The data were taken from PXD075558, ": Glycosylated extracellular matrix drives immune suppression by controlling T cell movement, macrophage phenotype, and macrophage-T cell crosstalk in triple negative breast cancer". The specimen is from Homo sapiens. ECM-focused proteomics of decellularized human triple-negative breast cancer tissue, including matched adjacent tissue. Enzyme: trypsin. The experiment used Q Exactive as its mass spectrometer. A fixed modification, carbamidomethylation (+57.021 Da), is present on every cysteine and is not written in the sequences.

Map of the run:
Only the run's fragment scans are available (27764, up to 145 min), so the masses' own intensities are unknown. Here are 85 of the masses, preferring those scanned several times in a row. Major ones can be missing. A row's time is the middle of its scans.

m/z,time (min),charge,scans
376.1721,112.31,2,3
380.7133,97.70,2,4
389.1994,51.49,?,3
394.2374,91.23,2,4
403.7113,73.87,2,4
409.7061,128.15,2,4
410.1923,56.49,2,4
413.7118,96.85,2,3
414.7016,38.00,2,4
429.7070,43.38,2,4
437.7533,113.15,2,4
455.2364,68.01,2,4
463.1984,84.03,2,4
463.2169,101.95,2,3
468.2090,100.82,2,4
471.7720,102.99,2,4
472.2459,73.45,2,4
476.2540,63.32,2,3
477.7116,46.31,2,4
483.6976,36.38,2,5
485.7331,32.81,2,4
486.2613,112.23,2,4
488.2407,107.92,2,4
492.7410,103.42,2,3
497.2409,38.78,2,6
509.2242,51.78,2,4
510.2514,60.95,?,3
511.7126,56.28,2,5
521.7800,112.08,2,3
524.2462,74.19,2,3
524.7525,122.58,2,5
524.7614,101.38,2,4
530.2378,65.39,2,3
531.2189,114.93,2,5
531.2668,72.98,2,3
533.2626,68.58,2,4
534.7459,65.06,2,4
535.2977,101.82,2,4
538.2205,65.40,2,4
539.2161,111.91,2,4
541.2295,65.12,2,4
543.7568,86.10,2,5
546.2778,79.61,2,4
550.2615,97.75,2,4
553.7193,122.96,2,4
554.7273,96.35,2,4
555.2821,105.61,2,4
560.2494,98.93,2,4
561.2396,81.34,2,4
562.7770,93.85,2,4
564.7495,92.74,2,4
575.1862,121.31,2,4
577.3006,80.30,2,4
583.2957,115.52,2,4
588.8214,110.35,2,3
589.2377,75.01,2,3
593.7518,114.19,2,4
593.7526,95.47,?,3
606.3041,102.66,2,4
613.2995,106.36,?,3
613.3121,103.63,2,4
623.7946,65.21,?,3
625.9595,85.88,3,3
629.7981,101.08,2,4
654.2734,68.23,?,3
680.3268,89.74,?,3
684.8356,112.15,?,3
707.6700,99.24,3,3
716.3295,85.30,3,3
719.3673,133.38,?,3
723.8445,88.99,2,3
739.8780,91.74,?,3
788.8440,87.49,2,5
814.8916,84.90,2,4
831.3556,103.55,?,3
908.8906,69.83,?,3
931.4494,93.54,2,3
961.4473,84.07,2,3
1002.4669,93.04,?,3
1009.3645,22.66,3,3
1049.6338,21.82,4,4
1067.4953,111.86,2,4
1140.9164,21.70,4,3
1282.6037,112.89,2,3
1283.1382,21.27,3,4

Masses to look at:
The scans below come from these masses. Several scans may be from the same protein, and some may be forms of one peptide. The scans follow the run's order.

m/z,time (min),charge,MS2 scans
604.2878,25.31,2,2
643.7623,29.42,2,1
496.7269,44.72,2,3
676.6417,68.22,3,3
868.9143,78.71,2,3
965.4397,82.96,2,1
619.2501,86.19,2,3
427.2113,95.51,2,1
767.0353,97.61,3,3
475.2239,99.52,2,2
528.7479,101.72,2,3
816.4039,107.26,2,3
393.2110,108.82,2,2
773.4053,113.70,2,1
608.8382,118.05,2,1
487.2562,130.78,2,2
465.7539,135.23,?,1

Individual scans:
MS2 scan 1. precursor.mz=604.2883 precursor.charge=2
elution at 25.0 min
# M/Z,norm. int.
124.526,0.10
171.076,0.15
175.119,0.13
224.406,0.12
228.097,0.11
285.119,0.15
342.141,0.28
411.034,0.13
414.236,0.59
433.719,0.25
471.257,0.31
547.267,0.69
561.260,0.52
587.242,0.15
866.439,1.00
Labelled peaks:
171.076 → GP[Oxidation] internal
228.097 → b3
285.119 → b4
342.141 → b5
414.236 → y4
433.719 → y9 2+
471.257 → y5
547.267 → y12 2+
866.439 → y9
Top candidate: GGP[Oxidation]GGP[Oxidation]GPQGPP[Oxidation]GK
Confidence: 0.35
Competing matches: anything else - 0.65
Source protein: Collagen alpha-1(III) chain (COL3A1, P02461), if the peptide is right

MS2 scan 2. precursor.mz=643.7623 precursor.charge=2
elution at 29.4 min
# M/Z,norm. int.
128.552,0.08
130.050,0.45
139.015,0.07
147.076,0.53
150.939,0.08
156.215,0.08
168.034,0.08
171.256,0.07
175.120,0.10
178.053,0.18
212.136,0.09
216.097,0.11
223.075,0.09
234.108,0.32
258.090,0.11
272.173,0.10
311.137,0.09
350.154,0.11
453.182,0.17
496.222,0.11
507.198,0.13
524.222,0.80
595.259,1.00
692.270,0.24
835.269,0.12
Labelled peaks:
130.050 → y1-NH3
147.076 → y1
216.097 → y2-H2O
234.108 → y2
258.090 → PC internal
453.182 → b4
507.198 → b5-NH3
524.222 → b5
595.259 → b6
692.270 → y7
Top candidate: [Carbamyl]-QSHGAAPCSGGSQ
Confidence: 0.40
Competing matches: anything else - 0.60
Source protein: Protein S100-A7A (S100A7A, Q86SG5) (or a close relative), if the peptide is right

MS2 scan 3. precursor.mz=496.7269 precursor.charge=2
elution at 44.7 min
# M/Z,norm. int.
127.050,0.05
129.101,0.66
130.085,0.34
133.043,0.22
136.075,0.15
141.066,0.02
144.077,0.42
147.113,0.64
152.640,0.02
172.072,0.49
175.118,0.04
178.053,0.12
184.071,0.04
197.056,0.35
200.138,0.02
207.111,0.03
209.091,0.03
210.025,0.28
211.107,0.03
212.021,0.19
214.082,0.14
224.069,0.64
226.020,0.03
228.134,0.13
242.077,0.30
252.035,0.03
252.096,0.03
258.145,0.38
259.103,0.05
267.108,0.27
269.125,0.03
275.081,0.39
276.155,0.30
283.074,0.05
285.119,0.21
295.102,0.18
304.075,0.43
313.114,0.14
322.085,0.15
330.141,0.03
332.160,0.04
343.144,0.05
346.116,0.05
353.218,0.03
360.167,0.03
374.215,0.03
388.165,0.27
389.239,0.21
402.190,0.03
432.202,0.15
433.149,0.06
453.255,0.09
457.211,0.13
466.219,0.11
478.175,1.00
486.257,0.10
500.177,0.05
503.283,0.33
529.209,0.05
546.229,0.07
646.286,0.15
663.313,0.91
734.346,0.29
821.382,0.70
Labelled peaks:
129.101 → y1-H2O
130.085 → y1-NH3
133.043 → imm. C(cam)
144.077 → a1
147.113 → y1
172.072 → b1
200.138 → NL-CO internal
228.134 → NL internal
242.077 → b2-NH3
258.145 → y2-H2O
259.103 → b2
275.081 → CN internal
276.155 → y2
313.114 → b3-NH3
330.141 → b3
332.160 → y5 2+
346.116 → ACN internal
388.165 → CNL internal
389.239 → y3
402.190 → y7-H2O 2+
433.149 → SACN internal
486.257 → y4-NH3
503.283 → y4
646.286 → y5-NH3
663.313 → y5
734.346 → y6
821.382 → y7
Top candidate: [Carbamyl]-QSACNLEK
Confidence: 0.85
Competing matches: anything else - 0.15
Source protein: Myosin-9 (MYH9, P35579)

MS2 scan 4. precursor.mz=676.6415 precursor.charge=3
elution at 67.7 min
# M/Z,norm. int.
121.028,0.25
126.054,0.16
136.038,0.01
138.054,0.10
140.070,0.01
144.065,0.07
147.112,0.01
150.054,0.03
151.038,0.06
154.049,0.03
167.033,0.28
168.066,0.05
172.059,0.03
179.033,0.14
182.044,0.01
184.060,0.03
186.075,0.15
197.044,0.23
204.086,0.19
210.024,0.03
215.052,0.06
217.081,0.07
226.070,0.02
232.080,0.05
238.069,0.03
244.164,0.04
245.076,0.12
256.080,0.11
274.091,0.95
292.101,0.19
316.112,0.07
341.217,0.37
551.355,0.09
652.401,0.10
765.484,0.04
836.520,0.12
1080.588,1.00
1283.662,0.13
Labelled peaks:
138.054 → HexNAc fragment oxonium
144.065 → HexNAc fragment oxonium
147.112 → y1
168.066 → HexNAc-2H2O oxonium
186.075 → HexNAc-H2O oxonium
204.086 → HexNAc oxonium
217.081 → a2
244.164 → y2
245.076 → b2
274.091 → NeuAc-H2O oxonium
292.101 → NeuAc oxonium
316.112 → b3
341.217 → y3
551.355 → y5
652.401 → y6
765.484 → y7
836.520 → y8
1080.588 → Y0
1283.662 → Y1
Top candidate: DEAIT[Glycan:O-HexNAc1Hex1NeuAc2]PLPPK
Confidence: 0.90
Source protein: Mimecan (OGN, P20774)

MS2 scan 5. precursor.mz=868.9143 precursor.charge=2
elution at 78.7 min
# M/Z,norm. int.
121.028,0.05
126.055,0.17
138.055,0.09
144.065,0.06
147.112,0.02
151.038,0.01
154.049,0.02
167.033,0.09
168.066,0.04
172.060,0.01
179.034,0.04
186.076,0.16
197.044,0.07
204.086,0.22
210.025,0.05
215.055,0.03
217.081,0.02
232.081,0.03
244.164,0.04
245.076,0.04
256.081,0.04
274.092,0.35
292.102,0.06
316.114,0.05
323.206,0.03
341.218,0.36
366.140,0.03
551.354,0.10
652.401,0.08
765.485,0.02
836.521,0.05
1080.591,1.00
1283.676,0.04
Labelled peaks:
138.055 → HexNAc fragment oxonium
144.065 → HexNAc fragment oxonium
147.112 → y1
168.066 → HexNAc-2H2O oxonium
186.076 → HexNAc-H2O oxonium
204.086 → HexNAc oxonium
217.081 → a2
244.164 → y2
245.076 → b2
274.092 → NeuAc-H2O oxonium
292.102 → NeuAc oxonium
316.114 → b3
323.206 → y3-H2O
341.218 → y3
366.140 → HexHexNAc oxonium
551.354 → y5
652.401 → y6
765.485 → y7
836.521 → y8
1080.591 → Y0
1283.676 → Y1
Top candidate: DEAIT[Glycan:O-HexNAc1Hex1NeuAc1]PLPPK
Confidence: 0.90
Source protein: Mimecan (OGN, P20774)

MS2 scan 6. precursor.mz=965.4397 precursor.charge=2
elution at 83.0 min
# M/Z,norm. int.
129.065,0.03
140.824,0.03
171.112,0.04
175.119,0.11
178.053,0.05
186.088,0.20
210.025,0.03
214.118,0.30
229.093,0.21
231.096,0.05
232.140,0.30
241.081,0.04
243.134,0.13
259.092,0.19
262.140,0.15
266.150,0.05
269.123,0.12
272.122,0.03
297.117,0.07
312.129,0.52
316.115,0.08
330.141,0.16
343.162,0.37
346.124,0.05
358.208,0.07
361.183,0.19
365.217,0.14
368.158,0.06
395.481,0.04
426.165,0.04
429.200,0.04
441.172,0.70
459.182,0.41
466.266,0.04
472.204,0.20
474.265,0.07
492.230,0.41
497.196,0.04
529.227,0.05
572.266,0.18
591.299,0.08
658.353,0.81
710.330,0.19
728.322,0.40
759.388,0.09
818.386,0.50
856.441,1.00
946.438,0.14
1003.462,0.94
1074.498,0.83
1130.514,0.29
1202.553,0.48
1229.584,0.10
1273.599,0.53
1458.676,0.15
Labelled peaks:
129.065 → AG internal
175.119 → y1
186.088 → GQ internal
214.118 → b2
231.096 → EE-CO internal
232.140 → y2
241.081 → EE-H2O internal
243.134 → LE internal
259.092 → EE internal
316.115 → EEG internal
343.162 → b3
361.183 → y3
429.200 → LEEG internal
472.204 → b4
474.265 → y4
529.227 → b5
658.353 → y6
728.322 → b7
818.386 → y7
946.438 → y8
1003.462 → y9
1074.498 → y10
1202.553 → y11
1273.599 → y12
1458.676 → y14
Top candidate: [Carbamyl]-GLEEGQAQAGQCPSLEGR
Confidence: 0.85
Competing matches: anything else - 0.15
Source protein: EMILIN-1 (EMILIN1, Q9Y6C2)

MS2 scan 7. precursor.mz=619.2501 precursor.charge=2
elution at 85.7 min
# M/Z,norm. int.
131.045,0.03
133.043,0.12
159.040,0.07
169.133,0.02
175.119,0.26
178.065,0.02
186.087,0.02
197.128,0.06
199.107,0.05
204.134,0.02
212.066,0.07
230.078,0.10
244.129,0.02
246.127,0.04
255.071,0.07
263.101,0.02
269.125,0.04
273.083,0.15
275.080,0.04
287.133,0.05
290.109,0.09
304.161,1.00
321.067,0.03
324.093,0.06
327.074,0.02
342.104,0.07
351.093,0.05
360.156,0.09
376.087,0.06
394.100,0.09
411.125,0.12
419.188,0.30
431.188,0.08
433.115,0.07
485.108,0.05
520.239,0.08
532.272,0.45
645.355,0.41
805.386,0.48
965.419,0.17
Labelled peaks:
131.045 → a1
133.043 → imm. C(cam)
159.040 → b1
175.119 → y1
255.071 → b2-H2O
273.083 → b2
275.080 → NC internal
287.133 → y2-NH3
304.161 → y2
321.067 → CC internal
419.188 → y3
433.115 → b3
532.272 → y4
645.355 → y5
805.386 → y6
965.419 → y7
Top candidate: [Carbamyl]-DNCCILDER
Confidence: 0.90
Source protein: Fibrinogen gamma chain (FGG, P02679)

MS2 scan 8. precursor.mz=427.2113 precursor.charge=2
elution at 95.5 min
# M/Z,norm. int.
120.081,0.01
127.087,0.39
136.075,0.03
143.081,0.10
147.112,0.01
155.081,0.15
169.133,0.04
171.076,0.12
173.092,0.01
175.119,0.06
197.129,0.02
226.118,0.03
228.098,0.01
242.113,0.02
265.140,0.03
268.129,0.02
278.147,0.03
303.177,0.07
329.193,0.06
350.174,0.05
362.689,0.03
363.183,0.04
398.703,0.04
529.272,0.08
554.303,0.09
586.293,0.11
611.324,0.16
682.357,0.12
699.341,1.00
Labelled peaks:
127.087 → a2
143.081 → P[Oxidation]G-CO internal
155.081 → b2
171.076 → P[Oxidation]G internal
175.119 → y1
242.113 → SGP internal
265.140 → y5 2+
268.129 → b3
329.193 → y3
350.174 → y7 2+
398.703 → y8 2+
529.272 → y5
586.293 → y6
699.341 → y7
Top candidate: GPP[Oxidation]GP[Oxidation]SGPR
Confidence: 0.70
Competing matches: anything else - 0.30
Source protein: Collagen alpha-1(III) chain (COL3A1, P02461) (or a close relative), if the peptide is right

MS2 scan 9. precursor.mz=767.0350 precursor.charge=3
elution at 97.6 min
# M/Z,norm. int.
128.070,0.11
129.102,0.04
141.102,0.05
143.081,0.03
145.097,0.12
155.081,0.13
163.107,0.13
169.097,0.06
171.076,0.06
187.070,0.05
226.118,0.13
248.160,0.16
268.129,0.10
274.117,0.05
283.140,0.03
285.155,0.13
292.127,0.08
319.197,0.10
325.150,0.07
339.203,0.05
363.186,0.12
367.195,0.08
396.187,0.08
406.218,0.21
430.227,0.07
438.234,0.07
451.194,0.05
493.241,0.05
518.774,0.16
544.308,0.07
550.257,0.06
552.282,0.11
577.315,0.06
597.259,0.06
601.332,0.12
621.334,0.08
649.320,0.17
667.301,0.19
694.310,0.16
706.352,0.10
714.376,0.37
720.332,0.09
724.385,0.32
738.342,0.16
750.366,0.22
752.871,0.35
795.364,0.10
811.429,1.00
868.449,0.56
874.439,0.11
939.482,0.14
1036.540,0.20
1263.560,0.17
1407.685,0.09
Labelled peaks: none
Top candidate: no confident match

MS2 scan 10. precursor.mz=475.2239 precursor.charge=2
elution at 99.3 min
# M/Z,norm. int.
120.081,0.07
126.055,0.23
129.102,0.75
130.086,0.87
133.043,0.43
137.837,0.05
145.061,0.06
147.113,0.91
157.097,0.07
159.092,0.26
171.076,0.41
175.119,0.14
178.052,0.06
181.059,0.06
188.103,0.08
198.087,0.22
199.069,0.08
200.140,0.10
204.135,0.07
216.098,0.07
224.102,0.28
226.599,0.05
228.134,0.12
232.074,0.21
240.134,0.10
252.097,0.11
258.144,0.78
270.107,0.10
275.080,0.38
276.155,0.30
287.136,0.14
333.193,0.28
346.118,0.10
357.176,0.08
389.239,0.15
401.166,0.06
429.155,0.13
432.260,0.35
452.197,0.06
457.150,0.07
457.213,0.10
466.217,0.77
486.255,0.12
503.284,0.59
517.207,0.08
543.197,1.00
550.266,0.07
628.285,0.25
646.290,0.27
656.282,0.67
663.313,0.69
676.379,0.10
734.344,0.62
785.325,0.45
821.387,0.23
Compared with scan 3, this peptide measures about 43.01 Da lighter. The peaks in common include that scan's y1, y2, y3, y4, y5, y6 and y7. Moved by the same mass: that scan's b2 to 216.098, b3 to 287.136.
Labelled peaks:
129.102 → y1-H2O
130.086 → y1-NH3
133.043 → imm. C(cam)
147.113 → y1
188.103 → a2
198.087 → b2-H2O
199.069 → b2-NH3
200.140 → NL-CO internal
216.098 → b2
228.134 → NL internal
232.074 → AC internal
258.144 → y2-H2O
270.107 → b3-NH3
275.080 → CN internal
276.155 → y2
287.136 → b3
346.118 → ACN internal
357.176 → NLE internal
389.239 → y3
429.155 → b4-H2O
466.217 → precursor-H2O 2+
486.255 → y4-NH3
503.284 → y4
517.207 → CNLE internal
543.197 → b5-H2O
646.290 → y5-NH3
656.282 → b6-H2O
663.313 → y5
734.344 → y6
785.325 → b7-H2O
821.387 → y7
Top candidate: QSACNLEK
Confidence: 0.99
Source protein: Myosin-9 (MYH9, P35579)

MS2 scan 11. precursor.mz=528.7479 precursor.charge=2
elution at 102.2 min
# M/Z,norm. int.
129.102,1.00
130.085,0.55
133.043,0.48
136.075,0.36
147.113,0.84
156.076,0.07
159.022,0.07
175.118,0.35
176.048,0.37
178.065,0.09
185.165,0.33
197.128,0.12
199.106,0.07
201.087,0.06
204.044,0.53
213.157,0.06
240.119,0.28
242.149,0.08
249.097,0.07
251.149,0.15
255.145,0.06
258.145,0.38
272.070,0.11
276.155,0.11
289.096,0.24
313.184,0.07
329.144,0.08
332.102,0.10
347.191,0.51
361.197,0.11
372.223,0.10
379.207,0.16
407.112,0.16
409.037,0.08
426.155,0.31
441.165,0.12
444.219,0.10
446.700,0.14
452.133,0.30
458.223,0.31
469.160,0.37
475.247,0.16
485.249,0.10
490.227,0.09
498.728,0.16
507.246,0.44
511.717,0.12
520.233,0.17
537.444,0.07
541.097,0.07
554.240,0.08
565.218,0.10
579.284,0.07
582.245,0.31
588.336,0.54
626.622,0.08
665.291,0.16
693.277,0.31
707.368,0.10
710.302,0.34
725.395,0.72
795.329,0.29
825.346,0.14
Labelled peaks:
129.102 → y1-H2O
130.085 → y1-NH3
133.043 → imm. C(cam)
147.113 → y1
176.048 → a1
201.087 → AE internal
204.044 → b1
242.149 → LQ internal
251.149 → HL internal
258.145 → y2-H2O
276.155 → y2
313.184 → LQA internal
329.144 → QAE internal
332.102 → b2
347.191 → y3
379.207 → QHL internal
441.165 → a3
452.133 → b3-NH3
458.223 → y4-NH3
469.160 → b3
475.247 → y4
520.233 → precursor-NH3 2+
565.218 → b4-NH3
582.245 → b4
588.336 → y5
693.277 → b5-NH3
710.302 → b5
725.395 → y6
Top candidate: [Carbamyl]-CQHLQAEK
Confidence: 0.90
Source protein: Myosin-9 (MYH9, P35579)

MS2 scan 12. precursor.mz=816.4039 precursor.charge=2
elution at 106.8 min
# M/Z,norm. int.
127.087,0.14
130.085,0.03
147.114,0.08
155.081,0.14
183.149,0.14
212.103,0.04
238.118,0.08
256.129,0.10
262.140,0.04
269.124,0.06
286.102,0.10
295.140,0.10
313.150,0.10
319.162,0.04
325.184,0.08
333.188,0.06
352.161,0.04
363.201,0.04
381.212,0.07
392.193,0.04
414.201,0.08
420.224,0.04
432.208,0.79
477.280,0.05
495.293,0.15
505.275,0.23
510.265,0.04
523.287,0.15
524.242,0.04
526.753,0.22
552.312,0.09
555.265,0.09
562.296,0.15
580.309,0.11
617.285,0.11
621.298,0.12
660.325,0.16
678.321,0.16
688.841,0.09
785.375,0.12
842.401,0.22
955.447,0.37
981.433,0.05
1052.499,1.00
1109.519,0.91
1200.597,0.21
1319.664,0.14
Labelled peaks:
127.087 → a2
130.085 → y1-NH3
147.114 → y1
155.081 → b2
238.118 → b3-H2O
256.129 → b3
262.140 → y2
286.102 → P[Oxidation]GD internal
295.140 → b4-H2O
313.150 → b4
319.162 → y3
325.184 → GPIG internal
381.212 → IGPP[Oxidation] internal
392.193 → b5-H2O
414.201 → y4-H2O
432.208 → y4
495.293 → a6
505.275 → b6-H2O
523.287 → b6
524.242 → P[Oxidation]GPAGQ internal
526.753 → y11 2+
552.312 → a7
555.265 → y12 2+
562.296 → b7-H2O
580.309 → b7
617.285 → y6
660.325 → y14 2+
688.841 → y15 2+
785.375 → y8
842.401 → y9
955.447 → y10
1052.499 → y11
1109.519 → y12
1200.597 → b14
1319.664 → y14
Top candidate: GPTGPIGPP[Oxidation]GPAGQP[Oxidation]GDK
Confidence: 0.75
Competing matches: anything else - 0.25
Source protein: Collagen alpha-1(III) chain (COL3A1, P02461), if the peptide is right

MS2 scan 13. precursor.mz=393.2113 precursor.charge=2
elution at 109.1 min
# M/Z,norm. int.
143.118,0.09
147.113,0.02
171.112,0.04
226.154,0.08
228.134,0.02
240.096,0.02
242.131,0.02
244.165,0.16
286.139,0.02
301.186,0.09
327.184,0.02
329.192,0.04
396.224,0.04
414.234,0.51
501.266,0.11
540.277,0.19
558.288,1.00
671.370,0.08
Labelled peaks:
143.118 → GL-CO internal
147.113 → y1
171.112 → GL internal
226.154 → y2-H2O
228.134 → b3
242.131 → y5-H2O 2+
244.165 → y2
301.186 → y3
327.184 → y7-H2O 2+
396.224 → y4-H2O
414.234 → y4
501.266 → y5
540.277 → y6-H2O
558.288 → y6
671.370 → y7
Top candidate: GGLGSP[Oxidation]GPK
Confidence: 0.90
Source protein: Collagen alpha-1(III) chain (COL3A1, P02461)

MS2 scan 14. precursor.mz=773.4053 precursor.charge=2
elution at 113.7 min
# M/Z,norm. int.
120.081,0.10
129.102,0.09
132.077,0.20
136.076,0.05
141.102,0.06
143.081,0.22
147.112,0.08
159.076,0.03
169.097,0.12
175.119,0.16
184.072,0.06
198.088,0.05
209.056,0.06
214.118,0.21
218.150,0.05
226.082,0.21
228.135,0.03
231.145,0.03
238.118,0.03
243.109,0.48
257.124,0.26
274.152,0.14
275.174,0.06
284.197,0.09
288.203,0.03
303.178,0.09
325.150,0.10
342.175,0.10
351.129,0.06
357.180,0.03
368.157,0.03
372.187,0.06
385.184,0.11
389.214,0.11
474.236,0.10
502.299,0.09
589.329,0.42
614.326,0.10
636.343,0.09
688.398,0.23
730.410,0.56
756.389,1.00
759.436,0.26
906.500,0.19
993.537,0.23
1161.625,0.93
Labelled peaks:
120.081 → imm. F
129.102 → y1-H2O
141.102 → PA-CO internal
143.081 → b1
147.112 → y1
159.076 → AS internal
169.097 → PA internal
218.150 → y2
228.135 → LN internal
243.109 → NQ internal
257.124 → b2
275.174 → y3
368.157 → b3-NH3
372.187 → y4-NH3
385.184 → b3
389.214 → y4
474.236 → PASFA internal
502.299 → y5
589.329 → y6
636.343 → y13-H2O 2+
688.398 → y7
759.436 → y8
906.500 → y9
993.537 → y10
1161.625 → y12
Top candidate: [Carbamyl]-VNQPASFAVSLNGAK
Confidence: 0.85
Competing matches: anything else - 0.15
Source protein: Filamin-A (FLNA, P21333)

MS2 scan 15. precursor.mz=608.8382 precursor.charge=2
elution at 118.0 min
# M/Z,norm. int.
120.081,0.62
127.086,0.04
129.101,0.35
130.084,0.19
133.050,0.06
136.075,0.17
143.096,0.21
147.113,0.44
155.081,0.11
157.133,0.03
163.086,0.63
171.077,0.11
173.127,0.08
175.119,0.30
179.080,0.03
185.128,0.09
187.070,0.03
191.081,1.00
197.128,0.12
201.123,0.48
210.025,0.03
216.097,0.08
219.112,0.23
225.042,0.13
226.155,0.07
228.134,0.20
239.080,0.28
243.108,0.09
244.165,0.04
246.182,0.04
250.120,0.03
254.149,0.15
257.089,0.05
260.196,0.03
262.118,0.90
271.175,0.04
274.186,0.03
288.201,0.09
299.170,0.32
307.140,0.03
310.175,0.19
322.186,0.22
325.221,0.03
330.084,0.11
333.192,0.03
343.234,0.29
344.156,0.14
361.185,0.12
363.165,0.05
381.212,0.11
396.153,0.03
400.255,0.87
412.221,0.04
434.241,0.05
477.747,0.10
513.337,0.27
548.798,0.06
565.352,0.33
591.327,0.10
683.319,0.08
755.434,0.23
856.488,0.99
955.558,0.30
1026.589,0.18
Labelled peaks:
120.081 → imm. F
127.086 → GP-CO internal
129.101 → y1-H2O
130.084 → y1-NH3
147.113 → y1
155.081 → GP internal
163.086 → a1
173.127 → VT-CO internal
191.081 → b1
197.128 → PV internal
201.123 → VT internal
216.097 → TN internal
243.108 → NQ internal
246.182 → y2
254.149 → GPV internal
262.118 → b2
299.170 → QIG internal
325.221 → y3-H2O
333.192 → a3
343.234 → y3
344.156 → TNQ internal
361.185 → b3
400.255 → y4
513.337 → y5
755.434 → y7
856.488 → y8
955.558 → y9
1026.589 → y10
Top candidate: [Carbamyl]-FAVTNQIGPVK
Confidence: 0.90
Source protein: Nidogen-2 (NID2, Q14112)

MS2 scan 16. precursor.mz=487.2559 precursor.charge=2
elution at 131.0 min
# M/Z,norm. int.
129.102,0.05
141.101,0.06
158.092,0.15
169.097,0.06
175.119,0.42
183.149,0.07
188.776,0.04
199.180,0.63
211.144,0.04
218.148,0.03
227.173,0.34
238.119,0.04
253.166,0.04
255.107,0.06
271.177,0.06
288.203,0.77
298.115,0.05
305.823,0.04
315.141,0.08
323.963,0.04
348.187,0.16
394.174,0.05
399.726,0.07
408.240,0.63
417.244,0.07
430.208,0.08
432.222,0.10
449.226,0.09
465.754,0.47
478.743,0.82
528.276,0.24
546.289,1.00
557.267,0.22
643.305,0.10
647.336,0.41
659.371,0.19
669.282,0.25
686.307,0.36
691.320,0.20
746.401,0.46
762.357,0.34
Labelled peaks:
158.092 → y1-NH3
175.119 → y1
271.177 → y2-NH3
288.203 → y2
298.115 → b2-NH3
315.141 → b2
399.726 → y6-NH3 2+
408.240 → y6 2+
417.244 → y3
478.743 → precursor-NH3 2+
528.276 → y4-H2O
546.289 → y4
557.267 → b4
659.371 → y5
669.282 → b5-NH3
686.307 → b5
Top candidate: [Carbamyl]-DRIEEIR
Confidence: 0.85
Competing matches: anything else - 0.15
Source protein: Mimecan (OGN, P20774) (or a close relative)

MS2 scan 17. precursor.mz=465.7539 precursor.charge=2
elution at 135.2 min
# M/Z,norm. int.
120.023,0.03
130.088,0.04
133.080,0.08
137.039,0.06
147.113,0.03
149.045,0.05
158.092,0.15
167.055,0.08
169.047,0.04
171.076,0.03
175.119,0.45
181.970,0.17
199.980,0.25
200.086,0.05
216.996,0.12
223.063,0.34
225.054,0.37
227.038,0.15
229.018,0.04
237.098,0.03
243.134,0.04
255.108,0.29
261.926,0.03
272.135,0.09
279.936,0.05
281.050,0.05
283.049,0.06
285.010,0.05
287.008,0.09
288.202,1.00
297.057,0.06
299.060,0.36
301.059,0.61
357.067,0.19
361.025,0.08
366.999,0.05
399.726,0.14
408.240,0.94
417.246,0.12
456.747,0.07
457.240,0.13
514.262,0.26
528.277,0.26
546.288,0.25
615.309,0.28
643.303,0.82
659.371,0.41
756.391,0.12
Relative to scan 16, this peptide measures about 43.00 Da lighter. Shared peaks include scan 16's y1, y2, y3, y4, y5 and y6 2+. Shifted by that mass: that scan's b2 to 272.135, b4 to 514.262, b5 to 643.303.
Labelled peaks:
158.092 → y1-NH3
175.119 → y1
243.134 → IE internal
255.108 → b2-NH3
272.135 → b2
288.202 → y2
399.726 → y6-NH3 2+
408.240 → y6 2+
417.246 → y3
456.747 → precursor-H2O 2+
457.240 → precursor-NH3 2+
514.262 → b4
528.277 → y4-H2O
546.288 → y4
615.309 → a5
643.303 → b5
659.371 → y5
756.391 → b6
Top candidate: DRIEEIR
Confidence: 0.95
Source protein: Mimecan (OGN, P20774) (or a close relative)

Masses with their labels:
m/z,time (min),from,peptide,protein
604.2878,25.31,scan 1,GGP[Oxidation]GGP[Oxidation]GPQGPP[Oxidation]GK (only a guess),"COL3A1, if the peptide is right"
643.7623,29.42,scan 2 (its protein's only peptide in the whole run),[Carbamyl]-QSHGAAPCSGGSQ (only a guess),"S100A7A (or a close relative), if the peptide is right (rests on one peptide)"
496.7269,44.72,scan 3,[Carbamyl]-QSACNLEK,MYH9
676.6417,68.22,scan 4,DEAIT[Glycan:O-HexNAc1Hex1NeuAc2]PLPPK,OGN
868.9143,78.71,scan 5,DEAIT[Glycan:O-HexNAc1Hex1NeuAc1]PLPPK,OGN
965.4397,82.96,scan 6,[Carbamyl]-GLEEGQAQAGQCPSLEGR,EMILIN1
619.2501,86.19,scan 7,[Carbamyl]-DNCCILDER,FGG
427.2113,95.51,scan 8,GPP[Oxidation]GP[Oxidation]SGPR (uncertain),"COL3A1 (or a close relative), if the peptide is right"
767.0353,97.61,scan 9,unlabelled,-
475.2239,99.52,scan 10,QSACNLEK,MYH9
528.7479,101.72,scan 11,[Carbamyl]-CQHLQAEK,MYH9
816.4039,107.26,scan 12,GPTGPIGPP[Oxidation]GPAGQP[Oxidation]GDK (uncertain),"COL3A1, if the peptide is right"
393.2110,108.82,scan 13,GGLGSP[Oxidation]GPK,COL3A1
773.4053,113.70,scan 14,[Carbamyl]-VNQPASFAVSLNGAK,FLNA
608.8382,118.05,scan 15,[Carbamyl]-FAVTNQIGPVK,NID2
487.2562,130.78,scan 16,[Carbamyl]-DRIEEIR,OGN (or a close relative)
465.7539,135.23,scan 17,DRIEEIR,OGN (or a close relative)

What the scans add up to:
- Scans 3, 10 and 11: 2 peptides of Myosin-9 (MYH9, P35579). These scans cover residues 931-938 and 1434-1441 of its 1960 residues.
- Scans 4, 5, 16 and 17: 2 peptides of Mimecan (OGN, P20774). These scans cover residues 76-85 and 265-271 of its 298 residues. 1 of the peptides could also come from a close relative.